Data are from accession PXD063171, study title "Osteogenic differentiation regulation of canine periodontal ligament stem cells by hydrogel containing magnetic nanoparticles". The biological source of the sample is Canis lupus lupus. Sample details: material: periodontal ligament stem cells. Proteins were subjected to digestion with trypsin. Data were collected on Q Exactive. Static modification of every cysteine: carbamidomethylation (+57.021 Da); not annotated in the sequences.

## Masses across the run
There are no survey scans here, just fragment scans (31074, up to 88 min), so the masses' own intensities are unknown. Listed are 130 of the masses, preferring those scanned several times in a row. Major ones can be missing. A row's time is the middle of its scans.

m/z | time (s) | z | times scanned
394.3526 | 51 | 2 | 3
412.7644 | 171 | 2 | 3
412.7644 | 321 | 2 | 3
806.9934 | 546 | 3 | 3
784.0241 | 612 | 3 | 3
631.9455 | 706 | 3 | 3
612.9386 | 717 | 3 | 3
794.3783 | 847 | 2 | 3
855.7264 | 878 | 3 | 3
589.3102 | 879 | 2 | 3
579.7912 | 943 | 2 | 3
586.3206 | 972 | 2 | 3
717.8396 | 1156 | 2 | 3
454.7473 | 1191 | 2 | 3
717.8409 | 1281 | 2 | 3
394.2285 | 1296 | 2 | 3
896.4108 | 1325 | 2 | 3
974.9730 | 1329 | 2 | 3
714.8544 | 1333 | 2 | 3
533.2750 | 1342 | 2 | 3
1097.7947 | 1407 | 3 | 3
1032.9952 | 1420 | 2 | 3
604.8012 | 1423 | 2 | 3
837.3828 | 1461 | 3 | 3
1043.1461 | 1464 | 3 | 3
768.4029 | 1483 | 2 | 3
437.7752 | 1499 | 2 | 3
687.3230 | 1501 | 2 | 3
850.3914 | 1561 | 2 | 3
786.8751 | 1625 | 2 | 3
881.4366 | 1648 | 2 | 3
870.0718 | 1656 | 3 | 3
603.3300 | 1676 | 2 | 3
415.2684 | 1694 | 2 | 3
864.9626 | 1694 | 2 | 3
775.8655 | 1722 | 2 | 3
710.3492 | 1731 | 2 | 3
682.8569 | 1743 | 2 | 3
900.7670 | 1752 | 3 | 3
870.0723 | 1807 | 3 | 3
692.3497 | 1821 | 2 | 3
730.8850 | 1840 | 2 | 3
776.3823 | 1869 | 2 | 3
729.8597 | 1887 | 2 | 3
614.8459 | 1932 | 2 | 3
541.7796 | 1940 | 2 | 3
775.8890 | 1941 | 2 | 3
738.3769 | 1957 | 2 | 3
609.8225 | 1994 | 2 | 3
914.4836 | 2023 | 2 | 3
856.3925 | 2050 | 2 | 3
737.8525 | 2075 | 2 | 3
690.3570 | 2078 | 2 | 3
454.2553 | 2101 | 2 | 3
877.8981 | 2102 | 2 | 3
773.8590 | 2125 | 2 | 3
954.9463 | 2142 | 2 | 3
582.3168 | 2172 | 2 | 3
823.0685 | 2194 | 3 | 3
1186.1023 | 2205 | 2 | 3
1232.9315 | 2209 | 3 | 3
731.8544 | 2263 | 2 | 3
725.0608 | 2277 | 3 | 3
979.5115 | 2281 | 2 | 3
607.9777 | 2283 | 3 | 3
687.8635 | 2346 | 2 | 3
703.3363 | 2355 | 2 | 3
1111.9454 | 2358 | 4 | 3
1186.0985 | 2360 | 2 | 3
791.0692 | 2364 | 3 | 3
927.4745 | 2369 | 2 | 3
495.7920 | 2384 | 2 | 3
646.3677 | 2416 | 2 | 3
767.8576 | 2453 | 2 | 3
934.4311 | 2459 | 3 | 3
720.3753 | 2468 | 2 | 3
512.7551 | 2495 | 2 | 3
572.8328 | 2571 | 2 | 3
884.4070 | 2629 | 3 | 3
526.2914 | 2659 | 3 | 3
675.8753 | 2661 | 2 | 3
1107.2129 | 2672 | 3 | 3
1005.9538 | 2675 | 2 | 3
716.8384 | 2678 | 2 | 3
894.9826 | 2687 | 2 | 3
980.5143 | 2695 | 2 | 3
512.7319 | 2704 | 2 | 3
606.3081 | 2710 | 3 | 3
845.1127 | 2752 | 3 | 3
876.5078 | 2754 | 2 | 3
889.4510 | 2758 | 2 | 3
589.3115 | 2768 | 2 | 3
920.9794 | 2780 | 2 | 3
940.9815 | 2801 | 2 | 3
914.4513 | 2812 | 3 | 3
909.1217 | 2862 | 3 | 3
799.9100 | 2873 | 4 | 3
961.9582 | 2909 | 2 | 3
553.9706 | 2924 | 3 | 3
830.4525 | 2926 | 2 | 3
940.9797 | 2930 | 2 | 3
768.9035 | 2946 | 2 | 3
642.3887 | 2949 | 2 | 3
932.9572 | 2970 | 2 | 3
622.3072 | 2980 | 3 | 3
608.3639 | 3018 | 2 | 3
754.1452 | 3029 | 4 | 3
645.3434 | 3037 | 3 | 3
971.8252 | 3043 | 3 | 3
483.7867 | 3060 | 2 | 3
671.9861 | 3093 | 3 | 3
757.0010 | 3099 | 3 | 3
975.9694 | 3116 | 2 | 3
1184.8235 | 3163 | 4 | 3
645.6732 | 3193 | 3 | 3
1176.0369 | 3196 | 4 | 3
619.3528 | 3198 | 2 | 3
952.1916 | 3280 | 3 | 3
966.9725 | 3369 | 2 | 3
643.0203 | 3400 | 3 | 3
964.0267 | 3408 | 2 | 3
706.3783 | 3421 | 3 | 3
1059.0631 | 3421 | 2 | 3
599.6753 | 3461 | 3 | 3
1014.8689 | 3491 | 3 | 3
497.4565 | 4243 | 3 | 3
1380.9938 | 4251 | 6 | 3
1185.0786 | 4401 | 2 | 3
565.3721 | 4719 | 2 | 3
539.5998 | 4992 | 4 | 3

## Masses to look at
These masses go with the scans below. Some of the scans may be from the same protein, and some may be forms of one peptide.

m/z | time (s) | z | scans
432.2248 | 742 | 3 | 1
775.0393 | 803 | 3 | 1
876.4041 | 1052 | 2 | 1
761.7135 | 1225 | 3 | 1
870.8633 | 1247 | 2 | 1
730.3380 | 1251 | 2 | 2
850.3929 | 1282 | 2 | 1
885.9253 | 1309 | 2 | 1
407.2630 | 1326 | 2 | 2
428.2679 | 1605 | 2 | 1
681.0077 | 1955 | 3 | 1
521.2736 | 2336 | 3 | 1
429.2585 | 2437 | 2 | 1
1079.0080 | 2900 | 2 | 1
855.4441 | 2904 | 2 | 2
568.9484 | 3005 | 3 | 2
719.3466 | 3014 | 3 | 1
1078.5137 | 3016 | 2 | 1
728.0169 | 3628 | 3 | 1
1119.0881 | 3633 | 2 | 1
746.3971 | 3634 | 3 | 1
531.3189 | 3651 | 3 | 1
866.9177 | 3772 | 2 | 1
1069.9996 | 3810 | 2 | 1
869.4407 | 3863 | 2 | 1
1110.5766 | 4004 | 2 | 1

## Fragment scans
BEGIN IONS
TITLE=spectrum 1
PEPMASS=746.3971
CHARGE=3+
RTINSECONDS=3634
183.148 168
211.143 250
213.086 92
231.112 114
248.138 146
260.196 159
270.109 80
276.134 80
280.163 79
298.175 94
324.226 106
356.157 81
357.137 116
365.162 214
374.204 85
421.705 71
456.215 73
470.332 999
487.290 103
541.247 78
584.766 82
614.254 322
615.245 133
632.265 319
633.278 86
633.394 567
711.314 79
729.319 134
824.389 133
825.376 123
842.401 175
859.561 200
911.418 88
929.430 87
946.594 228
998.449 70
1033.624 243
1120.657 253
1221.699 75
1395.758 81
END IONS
Fragment annotation: 183.148: internal PL-CO; 211.143: internal PL; 213.086: internal PD; 248.138: a2; 260.196: y2; 270.109: internal GPD; 276.134: b2; 280.163: internal PLS-H2O; 298.175: internal PLS; 324.226: internal PLI; 357.137: internal SGPD; 374.204: internal LYP; 470.332: y4; 487.290: internal LLYP; 614.254: b6-H2O; 632.265: b6; 633.394: y5; 729.319: b7; 824.389: b8-H2O; 825.376: b8-NH3; 842.401: b8; 859.561: y7; 911.418: b9-H2O; 929.430: b9; 946.594: y8; 998.449: b10-H2O; 1033.624: y9; 1120.657: y10; 1221.699: y11; 1395.758: y13
Peptide: QFSGPDPLSSTSSSLLYPLIK (99%)

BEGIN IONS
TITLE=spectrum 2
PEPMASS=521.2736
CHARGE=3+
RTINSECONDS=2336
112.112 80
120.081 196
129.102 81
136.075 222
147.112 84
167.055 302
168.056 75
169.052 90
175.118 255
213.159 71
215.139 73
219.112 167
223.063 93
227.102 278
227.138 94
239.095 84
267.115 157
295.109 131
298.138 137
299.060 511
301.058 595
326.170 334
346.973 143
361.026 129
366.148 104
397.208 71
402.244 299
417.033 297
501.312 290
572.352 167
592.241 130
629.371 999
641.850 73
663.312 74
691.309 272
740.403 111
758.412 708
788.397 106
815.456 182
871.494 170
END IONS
Fragment annotation: 136.075: imm. Y; 175.118: y1; 213.159: internal VL; 227.102: internal PE; 267.115: a2; 295.109: b2; 298.138: internal APE; 326.170: internal PEV; 366.148: b3; 397.208: internal APEV; 402.244: y3; 501.312: y4; 572.352: y5; 592.241: b5; 629.371: y6; 663.312: a6; 691.309: b6; 740.403: y7-H2O; 758.412: y7; 871.494: y8
Peptide: YMAPEVLEGAVNLR (99%)

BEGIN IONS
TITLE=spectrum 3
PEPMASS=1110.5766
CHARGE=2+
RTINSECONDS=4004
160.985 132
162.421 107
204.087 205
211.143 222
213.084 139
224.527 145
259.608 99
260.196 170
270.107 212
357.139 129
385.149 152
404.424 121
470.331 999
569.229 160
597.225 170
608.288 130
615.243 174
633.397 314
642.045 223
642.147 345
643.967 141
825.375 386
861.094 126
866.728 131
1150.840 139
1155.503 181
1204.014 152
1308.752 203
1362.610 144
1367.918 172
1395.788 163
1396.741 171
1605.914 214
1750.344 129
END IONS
Against scan 1, this peptide measures about 17.03 Da lighter. Shared peaks include that scan's y2, y4, y5 and y13. Moved by the same mass: that scan's b6 to 615.243, b8 to 825.375.
Fragment annotation: 211.143: internal PL; 260.196: y2; 270.107: internal GPD; 357.139: internal SGPD; 385.149: b4-H2O; 470.331: y4; 597.225: b6-H2O; 615.243: b6; 633.397: y5; 825.375: b8; 1308.752: y12; 1395.788: y13; 1605.914: y15
Peptide: (pyro)-QFSGPDPLSSTSSSLLYPLIK (90%)

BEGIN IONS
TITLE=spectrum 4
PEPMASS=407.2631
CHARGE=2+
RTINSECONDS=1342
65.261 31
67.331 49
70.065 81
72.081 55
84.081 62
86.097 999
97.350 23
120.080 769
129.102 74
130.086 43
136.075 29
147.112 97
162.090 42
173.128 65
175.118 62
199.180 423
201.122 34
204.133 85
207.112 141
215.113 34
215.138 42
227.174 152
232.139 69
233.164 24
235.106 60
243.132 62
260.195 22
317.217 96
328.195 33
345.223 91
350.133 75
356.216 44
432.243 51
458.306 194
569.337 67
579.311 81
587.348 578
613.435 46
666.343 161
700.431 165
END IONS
Fragment annotation: 86.097: imm. L/I; 175.118: y1; 199.180: a2; 215.113: y2-NH3; 215.138: internal LE-CO; 227.174: b2; 232.139: y2; 243.132: internal LE; 328.195: y3-NH3; 345.223: y3; 356.216: b3; 458.306: y4; 569.337: y5-H2O; 587.348: y5; 700.431: y6
Peptide: LLELIGR (98%)

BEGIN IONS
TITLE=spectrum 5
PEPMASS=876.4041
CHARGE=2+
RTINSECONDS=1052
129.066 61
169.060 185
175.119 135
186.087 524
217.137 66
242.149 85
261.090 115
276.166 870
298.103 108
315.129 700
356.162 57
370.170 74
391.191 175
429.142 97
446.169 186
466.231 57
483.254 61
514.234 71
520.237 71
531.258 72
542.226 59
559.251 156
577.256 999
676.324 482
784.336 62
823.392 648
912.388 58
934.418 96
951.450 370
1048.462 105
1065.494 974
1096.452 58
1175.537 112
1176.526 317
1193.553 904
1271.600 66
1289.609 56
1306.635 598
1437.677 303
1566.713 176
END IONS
Fragment annotation: 169.060: b2-NH3; 175.119: y1; 186.087: b2; 242.149: internal LQ; 261.090: internal EM; 276.166: y2; 298.103: b3-NH3; 315.129: b3; 391.191: y3; 429.142: b4-NH3; 446.169: b4; 520.237: y4; 531.258: a5; 542.226: b5-NH3; 559.251: b5; 577.256: y5; 676.324: y6; 823.392: y7; 912.388: b8-NH3; 934.418: y8-NH3; 951.450: y8; 1048.462: y9-NH3; 1065.494: y9; 1175.537: b10; 1176.526: y10-NH3; 1193.553: y10; 1289.609: y11-NH3; 1306.635: y11; 1437.677: y12; 1566.713: y13
Peptide: GQEMLQNQFVGEDTR (99%)

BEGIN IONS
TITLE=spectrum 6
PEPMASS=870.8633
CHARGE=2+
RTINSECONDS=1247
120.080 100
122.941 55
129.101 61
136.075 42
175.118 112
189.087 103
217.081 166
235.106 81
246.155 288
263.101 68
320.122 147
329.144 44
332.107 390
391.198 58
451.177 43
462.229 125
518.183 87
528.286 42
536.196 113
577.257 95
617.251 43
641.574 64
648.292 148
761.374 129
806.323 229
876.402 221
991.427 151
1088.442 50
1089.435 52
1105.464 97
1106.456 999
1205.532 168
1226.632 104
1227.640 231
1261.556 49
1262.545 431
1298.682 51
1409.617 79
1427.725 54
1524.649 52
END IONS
Fragment annotation: 120.080: imm. F; 175.118: y1; 189.087: a2; 217.081: b2; 235.106: internal DF-CO; 246.155: y2; 263.101: internal DF; 320.122: internal DFG; 332.107: b3; 462.229: y4; 518.183: b5-H2O; 536.196: b5; 577.257: y5; 617.251: b6-H2O; 648.292: y6; 761.374: y7; 876.402: y8; 991.427: y9; 1088.442: y10-H2O; 1089.435: y10-NH3; 1106.456: y10; 1205.532: y11; 1262.545: y12; 1409.617: y13; 1524.649: y14
Peptide: SEDFGVN(deam)DDLADTDAR (99%)

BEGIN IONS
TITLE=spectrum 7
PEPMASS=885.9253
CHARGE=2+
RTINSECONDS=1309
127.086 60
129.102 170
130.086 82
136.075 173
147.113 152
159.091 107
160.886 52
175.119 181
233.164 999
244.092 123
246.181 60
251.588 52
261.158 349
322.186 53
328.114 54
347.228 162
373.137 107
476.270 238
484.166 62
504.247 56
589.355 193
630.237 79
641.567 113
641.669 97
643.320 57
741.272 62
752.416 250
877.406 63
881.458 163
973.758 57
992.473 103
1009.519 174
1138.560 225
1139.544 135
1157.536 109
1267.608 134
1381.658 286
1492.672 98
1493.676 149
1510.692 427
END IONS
Fragment annotation: 129.102: y1-H2O; 130.086: y1-NH3; 136.075: imm. Y; 147.113: y1; 233.164: a2; 244.092: internal EN; 246.181: y2; 261.158: b2; 347.228: y3; 373.137: internal ENE; 476.270: y4; 504.247: b4; 589.355: y5; 752.416: y6; 877.406: precursor-NH3(2+); 881.458: y7; 1009.519: y8; 1138.560: y9; 1267.608: y10; 1381.658: y11; 1492.672: y12-H2O; 1493.676: y12-NH3; 1510.692: y12
Peptide: FIENEEQEYIETVK (99%)

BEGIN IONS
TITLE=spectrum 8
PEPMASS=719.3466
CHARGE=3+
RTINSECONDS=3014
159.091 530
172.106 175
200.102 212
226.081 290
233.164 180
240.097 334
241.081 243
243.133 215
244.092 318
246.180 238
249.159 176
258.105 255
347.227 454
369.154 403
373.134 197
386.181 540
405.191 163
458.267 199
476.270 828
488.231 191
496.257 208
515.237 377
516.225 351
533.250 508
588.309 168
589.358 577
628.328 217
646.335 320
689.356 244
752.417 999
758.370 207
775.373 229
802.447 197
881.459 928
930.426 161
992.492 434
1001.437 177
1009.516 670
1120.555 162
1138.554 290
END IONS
Against scan 7, this peptide measures about 385.18 Da heavier. Recurring here: scan 7's y2, y3, y4, y5, y6, y7, y8 and y9. Moved by the same mass: scan 7's b2 to 646.335 (b5 here).
Fragment annotation: 159.091: imm. W; 172.106: a2; 200.102: b2; 226.081: internal EN-H2O; 240.097: internal EQ-H2O; 243.133: internal IE; 244.092: internal EN; 246.180: y2; 258.105: internal EQ; 347.227: y3; 369.154: b3-NH3; 373.134: internal ENE; 386.181: b3; 405.191: internal AWF; 476.270: y4; 496.257: y8-H2O(2+); 515.237: b4-H2O; 516.225: b4-NH3; 533.250: b4; 589.358: y5; 628.328: b5-H2O; 646.335: b5; 752.417: y6; 775.373: b6; 881.459: y7; 992.492: y8-NH3; 1001.437: b8-NH3; 1009.516: y8; 1120.555: y9-H2O; 1138.554: y9
Peptide: QAWFIENEEQEYIETVK (99%)

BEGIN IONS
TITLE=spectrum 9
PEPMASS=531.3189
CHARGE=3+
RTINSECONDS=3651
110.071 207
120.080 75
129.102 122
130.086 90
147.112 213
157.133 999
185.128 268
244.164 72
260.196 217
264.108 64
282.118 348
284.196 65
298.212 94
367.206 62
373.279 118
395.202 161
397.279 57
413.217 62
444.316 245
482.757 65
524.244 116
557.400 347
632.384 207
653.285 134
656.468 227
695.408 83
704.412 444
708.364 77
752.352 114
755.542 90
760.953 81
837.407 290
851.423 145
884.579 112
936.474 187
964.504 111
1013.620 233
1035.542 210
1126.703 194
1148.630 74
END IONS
Fragment annotation: 110.071: imm. H; 129.102: y1-H2O; 130.086: y1-NH3; 147.112: y1; 157.133: a2; 185.128: b2; 244.164: a3; 260.196: y2; 264.108: internal SGH-H2O; 282.118: internal SGH; 284.196: internal VLA; 298.212: internal LAL; 373.279: y3; 395.202: internal LSGH; 397.279: internal VLAL; 444.316: y4; 557.400: y5; 632.384: y11(2+); 656.468: y6; 695.408: y13-H2O(2+); 704.412: y13(2+); 708.364: b7; 755.542: y7; 760.953: y14(2+); 837.407: b8; 884.579: y8; 936.474: b9; 1013.620: y9; 1035.542: b10; 1126.703: y10; 1148.630: b11
Peptide: ALSGHLEEVVLALLK (99%)

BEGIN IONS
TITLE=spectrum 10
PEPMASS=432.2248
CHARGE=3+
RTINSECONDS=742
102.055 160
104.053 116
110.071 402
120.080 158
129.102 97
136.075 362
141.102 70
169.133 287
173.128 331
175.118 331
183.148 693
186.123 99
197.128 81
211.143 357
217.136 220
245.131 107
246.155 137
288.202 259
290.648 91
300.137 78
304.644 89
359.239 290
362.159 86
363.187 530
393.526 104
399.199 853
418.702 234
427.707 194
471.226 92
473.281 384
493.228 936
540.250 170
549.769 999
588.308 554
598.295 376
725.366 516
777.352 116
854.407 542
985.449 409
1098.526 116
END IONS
Fragment annotation: 102.055: imm. E; 104.053: imm. M; 110.071: imm. H; 169.133: a2; 175.118: y1; 183.148: internal PL-CO; 197.128: b2; 211.143: internal PL; 217.136: internal LM-CO; 245.131: internal LM; 246.155: y2; 359.239: y3; 363.187: y6(2+); 399.199: y10(3+); 418.702: y7-H2O(2+); 427.707: y7(2+); 471.226: internal PLME; 473.281: y4; 493.228: y8(2+); 549.769: y9(2+); 588.308: y5; 598.295: y10(2+); 725.366: y6; 854.407: y7; 985.449: y8; 1098.526: y9
Peptide: VPLMEHDNIAR (99%)

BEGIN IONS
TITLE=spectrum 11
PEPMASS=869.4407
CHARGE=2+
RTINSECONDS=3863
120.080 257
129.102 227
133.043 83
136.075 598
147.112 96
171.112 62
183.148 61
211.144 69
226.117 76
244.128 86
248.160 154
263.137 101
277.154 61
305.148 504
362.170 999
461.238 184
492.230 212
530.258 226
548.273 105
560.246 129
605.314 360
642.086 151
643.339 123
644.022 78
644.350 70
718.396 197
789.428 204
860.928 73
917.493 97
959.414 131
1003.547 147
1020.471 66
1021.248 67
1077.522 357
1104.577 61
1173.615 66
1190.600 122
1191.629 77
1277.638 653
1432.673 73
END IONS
Fragment annotation: 129.102: y1-H2O; 133.043: imm. C(cam); 136.075: imm. Y; 147.112: y1; 226.117: internal GVS-H2O; 244.128: internal GVS; 248.160: y2; 277.154: a2; 305.148: b2; 362.170: b3; 461.238: b4; 492.230: y4; 530.258: b5-H2O; 548.273: b5; 605.314: y5; 643.339: b6-H2O; 718.396: y6; 789.428: y7; 860.928: precursor-NH3(2+); 917.493: y8; 1020.471: b9; 1077.522: y9; 1190.600: y10; 1277.638: y11
Peptide: (fo)-LYGVSLCQAILDETK (85%)

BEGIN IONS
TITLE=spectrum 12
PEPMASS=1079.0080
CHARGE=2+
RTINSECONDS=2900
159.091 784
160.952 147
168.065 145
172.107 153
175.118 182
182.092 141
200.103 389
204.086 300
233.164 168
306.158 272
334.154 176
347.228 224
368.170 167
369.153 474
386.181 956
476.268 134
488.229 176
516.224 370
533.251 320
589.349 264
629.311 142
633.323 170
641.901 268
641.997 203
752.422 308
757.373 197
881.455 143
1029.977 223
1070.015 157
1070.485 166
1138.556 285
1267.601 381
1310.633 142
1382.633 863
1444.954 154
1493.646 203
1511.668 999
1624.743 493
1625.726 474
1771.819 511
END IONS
Relative to scan 8, the neutral mass is about 0.98 Da heavier. The peaks in common include that scan's b3, b4, y3, y4, y5, y6, y7 and y9.
Fragment annotation: 159.091: imm. W; 172.107: a2; 182.092: b2-H2O; 200.103: b2; 306.158: internal WF-CO; 334.154: internal WF; 347.228: y3; 368.170: b3-H2O; 369.153: b3-NH3; 386.181: b3; 476.268: y4; 516.224: b4-NH3; 533.251: b4; 589.349: y5; 629.311: b5-NH3; 752.422: y6; 757.373: b6-H2O; 881.455: y7; 1070.485: precursor-NH3(2+); 1138.556: y9; 1267.601: y10; 1382.633: y11; 1493.646: y12-H2O; 1511.668: y12; 1624.743: y13; 1771.819: y14
Peptide: QAWFIEN(deam)EEQEYIETVK (99%)

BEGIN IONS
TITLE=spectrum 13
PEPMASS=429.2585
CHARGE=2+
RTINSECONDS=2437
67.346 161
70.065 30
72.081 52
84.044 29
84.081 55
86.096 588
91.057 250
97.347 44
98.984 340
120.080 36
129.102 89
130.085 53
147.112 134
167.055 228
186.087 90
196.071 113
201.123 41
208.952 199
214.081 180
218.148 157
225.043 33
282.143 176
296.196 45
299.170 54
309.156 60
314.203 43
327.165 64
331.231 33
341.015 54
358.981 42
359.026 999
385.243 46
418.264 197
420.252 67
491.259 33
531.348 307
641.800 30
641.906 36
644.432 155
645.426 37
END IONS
Fragment annotation: 84.081: imm. K-NH3; 86.096: imm. L/I; 129.102: y1-H2O; 130.085: y1-NH3; 147.112: y1; 186.087: a2; 196.071: b2-H2O; 201.123: y2-NH3; 214.081: b2; 218.148: y2; 299.170: a3; 309.156: b3-H2O; 314.203: y3-NH3; 327.165: b3; 331.231: y3; 385.243: internal ALLS; 418.264: y4; 420.252: precursor-H2O(2+); 531.348: y5; 644.432: y6
Peptide: (fo)-NALLSLAK (85%)

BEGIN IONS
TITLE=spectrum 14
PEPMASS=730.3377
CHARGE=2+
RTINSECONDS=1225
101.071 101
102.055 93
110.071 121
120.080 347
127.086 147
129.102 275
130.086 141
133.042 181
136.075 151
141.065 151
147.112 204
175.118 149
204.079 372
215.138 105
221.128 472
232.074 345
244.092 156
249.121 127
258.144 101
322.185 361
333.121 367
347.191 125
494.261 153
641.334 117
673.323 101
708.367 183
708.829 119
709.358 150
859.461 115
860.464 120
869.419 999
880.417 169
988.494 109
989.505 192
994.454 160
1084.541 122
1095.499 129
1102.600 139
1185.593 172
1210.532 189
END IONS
Fragment annotation: 102.055: imm. E; 120.080: imm. F; 129.102: y1-H2O; 130.086: y1-NH3; 133.042: a1; 147.112: y1; 204.079: a2; 232.074: b2; 258.144: y2-H2O; 333.121: b3; 347.191: y3; 494.261: y4; 869.419: y7
Peptide: CATSK(carb)PMFFAEK (60%); (carb)-CATSKPMFFAEK (20%)

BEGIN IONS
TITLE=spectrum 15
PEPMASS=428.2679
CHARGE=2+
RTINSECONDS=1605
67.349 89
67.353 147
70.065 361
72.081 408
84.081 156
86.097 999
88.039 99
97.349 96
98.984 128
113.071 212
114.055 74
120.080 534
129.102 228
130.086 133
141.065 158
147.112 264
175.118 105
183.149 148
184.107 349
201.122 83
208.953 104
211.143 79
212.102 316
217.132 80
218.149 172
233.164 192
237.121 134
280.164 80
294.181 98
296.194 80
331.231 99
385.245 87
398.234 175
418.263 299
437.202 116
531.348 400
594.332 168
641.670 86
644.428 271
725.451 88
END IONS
Relative to scan 13, this peptide measures about 1.98 Da lighter. The peaks in common include scan 13's y1, y2, y3, y4, y5 and y6. Shifted by that mass: that scan's b2 to 212.102.
Fragment annotation: 84.081: imm. K-NH3; 86.097: imm. L/I; 113.071: a1; 129.102: y1-H2O; 130.086: y1-NH3; 141.065: b1; 147.112: y1; 184.107: a2; 201.122: y2-NH3; 212.102: b2; 218.149: y2; 331.231: y3; 385.245: internal ALLS; 418.263: y4; 531.348: y5; 644.428: y6
Peptide: (+26)-NALLSLAK (85%)

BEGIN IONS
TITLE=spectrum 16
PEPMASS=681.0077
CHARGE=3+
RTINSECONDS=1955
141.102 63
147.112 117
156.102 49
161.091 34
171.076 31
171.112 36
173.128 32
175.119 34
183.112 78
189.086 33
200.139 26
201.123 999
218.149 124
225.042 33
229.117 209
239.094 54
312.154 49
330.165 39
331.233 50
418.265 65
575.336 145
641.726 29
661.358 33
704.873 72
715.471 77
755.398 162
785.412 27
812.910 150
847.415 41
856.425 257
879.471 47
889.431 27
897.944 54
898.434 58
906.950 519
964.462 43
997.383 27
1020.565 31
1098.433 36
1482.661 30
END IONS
Against scan 13, the neutral mass is about 1183.50 Da heavier. Recurring here: that scan's y1, y2, y3 and y4.
Fragment annotation: 147.112: y1; 161.091: internal TS-CO; 171.076: internal TS-H2O; 189.086: internal TS; 200.139: y2-H2O; 201.123: a2; 218.149: y2; 229.117: b2; 312.154: b3-H2O; 330.165: b3; 331.233: y3; 418.265: y4; 575.336: y10(2+); 661.358: y12(2+); 704.873: y13(2+); 715.471: y7; 755.398: y14(2+); 812.910: y15(2+); 847.415: y16-H2O(2+); 856.425: y16(2+); 897.944: y17-H2O(2+); 898.434: y17-NH3(2+); 906.950: y17(2+)
Peptide: DITSDTSGDYRN(deam)ALLSLAK (98%)

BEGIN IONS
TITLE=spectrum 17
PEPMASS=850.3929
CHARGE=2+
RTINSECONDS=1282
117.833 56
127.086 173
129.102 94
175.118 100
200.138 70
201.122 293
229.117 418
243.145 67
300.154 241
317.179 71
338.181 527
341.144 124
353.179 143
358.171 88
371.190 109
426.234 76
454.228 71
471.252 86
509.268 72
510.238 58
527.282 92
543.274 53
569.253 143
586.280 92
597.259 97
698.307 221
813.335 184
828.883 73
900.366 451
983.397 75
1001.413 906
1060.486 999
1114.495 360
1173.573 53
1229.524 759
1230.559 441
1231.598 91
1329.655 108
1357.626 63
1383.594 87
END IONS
Fragment annotation: 175.118: y1; 201.122: a2; 229.117: b2; 243.145: internal AK(carb); 300.154: b3; 338.181: y2; 358.171: internal AK(carb)D; 454.228: b4-NH3; 471.252: b4; 569.253: b5-NH3; 586.280: b5; 597.259: y5; 698.307: y6; 813.335: y7; 900.366: y8; 983.397: y9-H2O; 1001.413: y9; 1114.495: y10; 1229.524: y11; 1383.594: y12-NH3
Peptide: DLAK(carb)DITSDTSGDYR (90%)

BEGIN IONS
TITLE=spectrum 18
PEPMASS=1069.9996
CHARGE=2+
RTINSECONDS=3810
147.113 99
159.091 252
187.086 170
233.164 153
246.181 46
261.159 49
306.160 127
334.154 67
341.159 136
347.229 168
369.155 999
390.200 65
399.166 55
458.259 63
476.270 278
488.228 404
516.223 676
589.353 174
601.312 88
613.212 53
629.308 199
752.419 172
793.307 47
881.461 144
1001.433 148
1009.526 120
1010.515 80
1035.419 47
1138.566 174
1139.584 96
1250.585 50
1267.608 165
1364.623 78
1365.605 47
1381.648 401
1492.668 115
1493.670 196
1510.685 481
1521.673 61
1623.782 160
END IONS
Against scan 8, the neutral mass is about 17.03 Da lighter. Shared peaks include scan 8's y2, y3, y4, y5, y6, y7, y8 and y9. Shifted by that mass: scan 8's b3 to 369.155, b4 to 516.223, b5 to 629.308.
Fragment annotation: 147.113: y1; 159.091: imm. W; 233.164: internal FI-CO; 246.181: y2; 261.159: internal FI; 306.160: internal WF-CO; 334.154: internal WF; 341.159: a3; 347.229: y3; 369.155: b3; 390.200: internal FIE; 458.259: y4-H2O; 476.270: y4; 488.228: a4; 516.223: b4; 589.353: y5; 601.312: a5; 629.308: b5; 752.419: y6; 881.461: y7; 1001.433: b8; 1009.526: y8; 1138.566: y9; 1250.585: y10-NH3; 1267.608: y10; 1364.623: y11-NH3; 1381.648: y11; 1492.668: y12-H2O; 1493.670: y12-NH3; 1510.685: y12; 1623.782: y13
Peptide: (pyro)-QAWFIENEEQEYIETVK (99%)

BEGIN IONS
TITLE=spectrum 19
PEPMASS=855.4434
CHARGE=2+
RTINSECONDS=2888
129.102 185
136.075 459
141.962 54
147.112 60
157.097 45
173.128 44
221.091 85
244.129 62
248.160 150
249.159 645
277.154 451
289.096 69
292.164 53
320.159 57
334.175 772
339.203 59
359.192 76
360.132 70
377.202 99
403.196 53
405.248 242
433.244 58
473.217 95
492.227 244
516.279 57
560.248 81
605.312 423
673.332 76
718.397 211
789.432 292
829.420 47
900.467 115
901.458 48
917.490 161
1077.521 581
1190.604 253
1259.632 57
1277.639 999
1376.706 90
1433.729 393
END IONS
Relative to scan 11, the neutral mass is about 27.99 Da lighter. The peaks in common include that scan's y4, y5, y6, y7, y8, y9, y10 and y11. Moved by the same mass: scan 11's b2 to 277.154, b3 to 334.175, b4 to 433.244.
Fragment annotation: 129.102: y1-H2O; 136.075: imm. Y; 147.112: y1; 157.097: internal GV; 221.091: internal YG; 244.129: internal GVS; 248.160: y2; 249.159: a2; 277.154: b2; 289.096: internal CQ; 320.159: internal YGV; 334.175: b3; 359.192: y3-H2O; 360.132: internal CQA; 377.202: y3; 405.248: a4; 433.244: b4; 473.217: internal LCQA; 492.227: y4; 605.312: y5; 718.397: y6; 789.432: y7; 900.467: y8-NH3; 917.490: y8; 1077.521: y9; 1190.604: y10; 1259.632: y11-H2O; 1277.639: y11; 1376.706: y12; 1433.729: y13
Peptide: LYGVSLCQAILDETK (99%)

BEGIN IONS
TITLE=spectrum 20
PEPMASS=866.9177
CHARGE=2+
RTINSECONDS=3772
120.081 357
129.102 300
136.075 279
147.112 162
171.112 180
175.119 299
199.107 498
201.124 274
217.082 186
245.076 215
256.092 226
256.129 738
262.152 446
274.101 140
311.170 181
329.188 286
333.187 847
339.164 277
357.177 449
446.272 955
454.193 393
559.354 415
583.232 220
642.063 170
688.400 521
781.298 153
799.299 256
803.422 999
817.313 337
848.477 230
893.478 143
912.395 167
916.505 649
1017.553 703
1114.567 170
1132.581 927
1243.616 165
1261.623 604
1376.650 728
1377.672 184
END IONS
Fragment annotation: 171.112: a2; 175.119: y1; 199.107: b2; 217.082: internal TD; 245.076: internal DE; 256.092: internal GTD-H2O; 256.129: b3; 262.152: y2; 274.101: internal GTD; 333.187: y3; 339.164: b4-H2O; 357.177: b4; 446.272: y4; 454.193: b5-H2O; 559.354: y5; 583.232: b6-H2O; 688.400: y6; 803.422: y7; 817.313: b8; 912.395: b9-H2O; 916.505: y8; 1017.553: y9; 1114.567: y10-H2O; 1132.581: y10; 1243.616: y11-H2O; 1261.623: y11; 1376.650: y12
Peptide: (fo)-GLGTDEDTLDEILASR (85%)

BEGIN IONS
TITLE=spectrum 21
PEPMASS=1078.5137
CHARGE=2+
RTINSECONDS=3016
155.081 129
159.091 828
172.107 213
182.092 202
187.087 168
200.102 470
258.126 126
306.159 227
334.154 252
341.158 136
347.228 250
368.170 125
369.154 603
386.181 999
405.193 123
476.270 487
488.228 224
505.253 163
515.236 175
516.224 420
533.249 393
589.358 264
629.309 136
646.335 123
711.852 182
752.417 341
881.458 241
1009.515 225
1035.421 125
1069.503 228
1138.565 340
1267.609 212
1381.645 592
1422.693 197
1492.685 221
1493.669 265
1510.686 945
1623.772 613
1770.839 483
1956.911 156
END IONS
Same neutral mass as scan 8, in a different charge state and at about the same time. Shared peaks include scan 8's b5, y3, y4, y5, y6, y7, y8 and y9.
Fragment annotation: 159.091: imm. W; 172.107: a2; 182.092: b2-H2O; 200.102: b2; 306.159: internal WF-CO; 334.154: internal WF; 347.228: y3; 368.170: b3-H2O; 369.154: b3-NH3; 386.181: b3; 405.193: internal AWF; 476.270: y4; 505.253: a4; 515.236: b4-H2O; 516.224: b4-NH3; 533.249: b4; 589.358: y5; 629.309: b5-NH3; 646.335: b5; 752.417: y6; 881.458: y7; 1009.515: y8; 1069.503: precursor-H2O(2+); 1138.565: y9; 1267.609: y10; 1381.645: y11; 1492.685: y12-H2O; 1493.669: y12-NH3; 1510.686: y12; 1623.772: y13; 1770.839: y14; 1956.911: y15
Peptide: QAWFIENEEQEYIETVK (99%)

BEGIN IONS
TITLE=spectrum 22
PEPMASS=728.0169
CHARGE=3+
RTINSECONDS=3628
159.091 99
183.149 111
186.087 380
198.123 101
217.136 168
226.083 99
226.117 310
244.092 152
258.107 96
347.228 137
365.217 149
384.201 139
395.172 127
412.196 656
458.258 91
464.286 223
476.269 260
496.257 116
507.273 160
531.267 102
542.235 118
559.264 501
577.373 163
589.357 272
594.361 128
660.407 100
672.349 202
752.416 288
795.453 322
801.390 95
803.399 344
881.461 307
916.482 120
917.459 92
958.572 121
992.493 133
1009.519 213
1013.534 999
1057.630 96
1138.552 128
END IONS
Relative to scan 8, the neutral mass is about 26.01 Da heavier. Recurring here: scan 8's y3, y4, y5, y6, y7, y8 and y9. Shifted by that mass: scan 8's b2 to 226.117, b3 to 412.196, b4 to 559.264, b5 to 672.349, b6 to 801.390.
Fragment annotation: 159.091: imm. W; 198.123: a2; 226.083: internal EN-H2O; 226.117: b2; 244.092: internal EN; 258.107: internal EQ; 347.228: y3; 384.201: a3; 395.172: b3-NH3; 412.196: b3; 458.258: y4-H2O; 476.269: y4; 496.257: y8-H2O(2+); 531.267: a4; 542.235: b4-NH3; 559.264: b4; 589.357: y5; 672.349: b5; 752.416: y6; 801.390: b6; 881.461: y7; 992.493: y8-NH3; 1009.519: y8; 1138.552: y9
Peptide: (+26)-QAWFIENEEQEYIETVK (90%)

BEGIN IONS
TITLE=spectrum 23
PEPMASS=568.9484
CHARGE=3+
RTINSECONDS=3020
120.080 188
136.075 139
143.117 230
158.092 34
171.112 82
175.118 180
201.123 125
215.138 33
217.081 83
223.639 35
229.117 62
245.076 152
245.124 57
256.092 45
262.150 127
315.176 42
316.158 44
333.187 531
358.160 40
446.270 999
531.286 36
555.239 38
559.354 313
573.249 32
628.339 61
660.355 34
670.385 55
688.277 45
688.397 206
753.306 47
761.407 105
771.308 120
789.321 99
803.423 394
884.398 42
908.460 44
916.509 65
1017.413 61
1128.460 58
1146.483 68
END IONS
Against scan 20, this peptide measures about 28.00 Da lighter. Recurring here: that scan's y1, y2, y3, y4, y5, y6, y7 and y8. Moved by the same mass: scan 20's b2 to 171.112, b8 to 789.321.
Fragment annotation: 143.117: a2; 158.092: y1-NH3; 171.112: b2; 175.118: y1; 201.123: internal LD-CO; 215.138: internal TL; 217.081: internal TD; 223.639: y4(2+); 229.117: internal LD; 245.076: internal DE; 245.124: y2-NH3; 262.150: y2; 315.176: y3-H2O; 316.158: y3-NH3; 333.187: y3; 358.160: internal LDE; 446.270: y4; 555.239: b6-H2O; 559.354: y5; 573.249: b6; 670.385: y6-H2O; 688.277: b7; 688.397: y6; 771.308: b8-H2O; 789.321: b8; 803.423: y7; 884.398: b9-H2O; 916.509: y8; 1128.460: b11-H2O; 1146.483: b11
Peptide: GLGTDEDTLDEILASR (99%)

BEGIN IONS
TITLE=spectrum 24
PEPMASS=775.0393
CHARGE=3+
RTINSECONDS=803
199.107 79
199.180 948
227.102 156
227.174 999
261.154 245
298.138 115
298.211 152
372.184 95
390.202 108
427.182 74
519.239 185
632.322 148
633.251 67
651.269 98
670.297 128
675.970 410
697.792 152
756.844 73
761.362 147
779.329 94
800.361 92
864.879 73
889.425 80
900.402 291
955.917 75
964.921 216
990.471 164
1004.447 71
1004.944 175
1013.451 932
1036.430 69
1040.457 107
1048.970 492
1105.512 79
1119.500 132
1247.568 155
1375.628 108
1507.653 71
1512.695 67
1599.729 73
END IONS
Fragment annotation: 199.107: internal PE-CO; 199.180: a2; 227.102: internal PE; 227.174: b2; 261.154: y2; 298.138: internal APE; 298.211: b3; 372.184: y3-H2O; 390.202: y3; 427.182: internal PEAE; 519.239: y4; 632.322: y5; 651.269: internal PEAESH; 675.970: y17(3+); 756.844: y12(2+); 761.362: y6; 800.361: y13(2+); 864.879: y14(2+); 889.425: y7; 900.402: y15(2+); 955.917: y16-H2O(2+); 964.921: y16(2+); 990.471: y8; 1004.447: y17-H2O(2+); 1004.944: y17-NH3(2+); 1013.451: y17(2+); 1040.457: y18-NH3(2+); 1048.970: y18(2+); 1105.512: y19(2+); 1119.500: y9; 1247.568: y10; 1375.628: y11; 1512.695: y12; 1599.729: y13
Peptide: LLAPEAESHQQETQELEENK (99%)

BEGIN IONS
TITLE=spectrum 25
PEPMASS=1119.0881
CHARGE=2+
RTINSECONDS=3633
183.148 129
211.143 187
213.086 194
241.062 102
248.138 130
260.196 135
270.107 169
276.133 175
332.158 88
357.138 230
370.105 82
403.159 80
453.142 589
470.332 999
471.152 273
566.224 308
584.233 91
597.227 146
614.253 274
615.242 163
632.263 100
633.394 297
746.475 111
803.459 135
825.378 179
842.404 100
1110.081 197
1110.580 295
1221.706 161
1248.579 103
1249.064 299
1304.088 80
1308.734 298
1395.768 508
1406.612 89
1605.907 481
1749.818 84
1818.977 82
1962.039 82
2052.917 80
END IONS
The same neutral mass as scan 1, at another charge and at about the same time. The peaks in common include scan 1's b2, b6, b8, y2, y4, y5, y11 and y13.
Fragment annotation: 183.148: internal PL-CO; 211.143: internal PL; 213.086: internal PD; 248.138: a2; 260.196: y2; 270.107: internal GPD; 276.133: b2; 357.138: internal SGPD; 403.159: b4-NH3; 470.332: y4; 614.253: b6-H2O; 615.242: b6-NH3; 632.263: b6; 633.394: y5; 746.475: y6; 803.459: y15(2+); 825.378: b8-NH3; 842.404: b8; 1110.081: precursor-H2O(2+); 1110.580: precursor-NH3(2+); 1221.706: y11; 1308.734: y12; 1395.768: y13; 1605.907: y15; 1749.818: b17-H2O; 1962.039: y19
Peptide: QFSGPDPLSSTSSSLLYPLIK (90%)

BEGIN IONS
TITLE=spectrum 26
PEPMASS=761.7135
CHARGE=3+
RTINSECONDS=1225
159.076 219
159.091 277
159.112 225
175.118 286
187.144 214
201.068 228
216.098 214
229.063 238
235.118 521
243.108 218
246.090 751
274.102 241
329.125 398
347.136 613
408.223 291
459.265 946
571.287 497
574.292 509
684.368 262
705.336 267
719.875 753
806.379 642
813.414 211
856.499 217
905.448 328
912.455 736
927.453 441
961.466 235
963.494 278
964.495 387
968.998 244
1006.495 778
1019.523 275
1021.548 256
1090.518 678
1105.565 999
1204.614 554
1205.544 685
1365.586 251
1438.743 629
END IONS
Fragment annotation: 175.118: y1; 216.098: internal NT; 229.063: b2-NH3; 235.118: internal PH; 246.090: b2; 329.125: b3-H2O; 347.136: b3; 459.265: y5; 574.292: y6; 705.336: y7; 719.875: y14(2+); 806.379: y8; 905.448: y9; 912.455: y18(2+); 968.998: y19(2+); 1006.495: y10; 1019.523: y20(2+); 1105.565: y11; 1438.743: y14
Peptide: MNTINAAEPHVVTVTMN(deam)GVAGR (99%)

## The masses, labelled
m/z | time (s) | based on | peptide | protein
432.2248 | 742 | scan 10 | VPLMEHDNIAR | BMPR2
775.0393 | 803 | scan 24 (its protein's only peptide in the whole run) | LLAPEAESHQQETQELEENK | Torsin 1A interacting protein 2 (A0A8C0PQD7) (rests on one peptide)
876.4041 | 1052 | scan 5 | GQEMLQNQFVGEDTR | BMPR2
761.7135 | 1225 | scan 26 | MNTINAAEPHVVTVTMN(deam)GVAGR | BMPR2
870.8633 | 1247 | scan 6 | SEDFGVN(deam)DDLADTDAR | Annexin (A0A8C0Q5K3)
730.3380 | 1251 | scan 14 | CATSK(carb)PMFFAEK (site uncertain) | Annexin (A0A8C0Q5K3)
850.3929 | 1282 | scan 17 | DLAK(carb)DITSDTSGDYR | Annexin (A0A8C0Q5K3)
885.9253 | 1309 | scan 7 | FIENEEQEYIETVK | Annexin (A0A8C0Q5K3)
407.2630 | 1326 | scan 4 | LLELIGR | BMPR2
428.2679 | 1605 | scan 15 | (+26)-NALLSLAK | Annexin (A0A8C0Q5K3)
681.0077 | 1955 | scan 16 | DITSDTSGDYRN(deam)ALLSLAK | Annexin (A0A8C0Q5K3)
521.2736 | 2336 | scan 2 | YMAPEVLEGAVNLR | BMPR2
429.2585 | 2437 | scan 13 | (fo)-NALLSLAK | Annexin (A0A8C0Q5K3)
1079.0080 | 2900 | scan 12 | QAWFIEN(deam)EEQEYIETVK | Annexin (A0A8C0Q5K3)
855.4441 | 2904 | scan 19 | LYGVSLCQAILDETK | Annexin (A0A8C0Q5K3)
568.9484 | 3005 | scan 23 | GLGTDEDTLDEILASR | Annexin (A0A8C0Q5K3)
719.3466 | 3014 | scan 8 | QAWFIENEEQEYIETVK | Annexin (A0A8C0Q5K3)
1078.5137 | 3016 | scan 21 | QAWFIENEEQEYIETVK | Annexin (A0A8C0Q5K3)
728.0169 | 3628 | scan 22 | (+26)-QAWFIENEEQEYIETVK | Annexin (A0A8C0Q5K3)
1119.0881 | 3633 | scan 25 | QFSGPDPLSSTSSSLLYPLIK | BMPR2
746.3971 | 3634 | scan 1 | QFSGPDPLSSTSSSLLYPLIK | BMPR2
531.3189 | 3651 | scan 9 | ALSGHLEEVVLALLK | Annexin (A0A8C0Q5K3)
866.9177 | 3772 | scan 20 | (fo)-GLGTDEDTLDEILASR | Annexin (A0A8C0Q5K3)
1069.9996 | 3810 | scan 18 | (pyro)-QAWFIENEEQEYIETVK | Annexin (A0A8C0Q5K3)
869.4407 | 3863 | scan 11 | (fo)-LYGVSLCQAILDETK | Annexin (A0A8C0Q5K3)
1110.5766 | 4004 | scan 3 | (pyro)-QFSGPDPLSSTSSSLLYPLIK | BMPR2

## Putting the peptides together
- Scans 1, 2, 3, 4, 5, 10, 25 and 26: 6 peptides of Bone morphogenetic protein receptor type-2 (BMPR2, A0A8C0RP89). These scans cover residues 205-211, 249-259, 382-395, 692-712, 791-812 and 843-857 of its 1038 residues.
- Scans 6, 7, 8, 9, 11, 12, 13, 14, 15, 16, 17, 18, 19, 20, 21, 22 and 23: 10 peptides of Annexin (A0A8C0Q5K3). These scans cover residues 32-48, 121-135, 151-166, 185-207, 211-226, 292-303 and 340-354 of its 367 residues.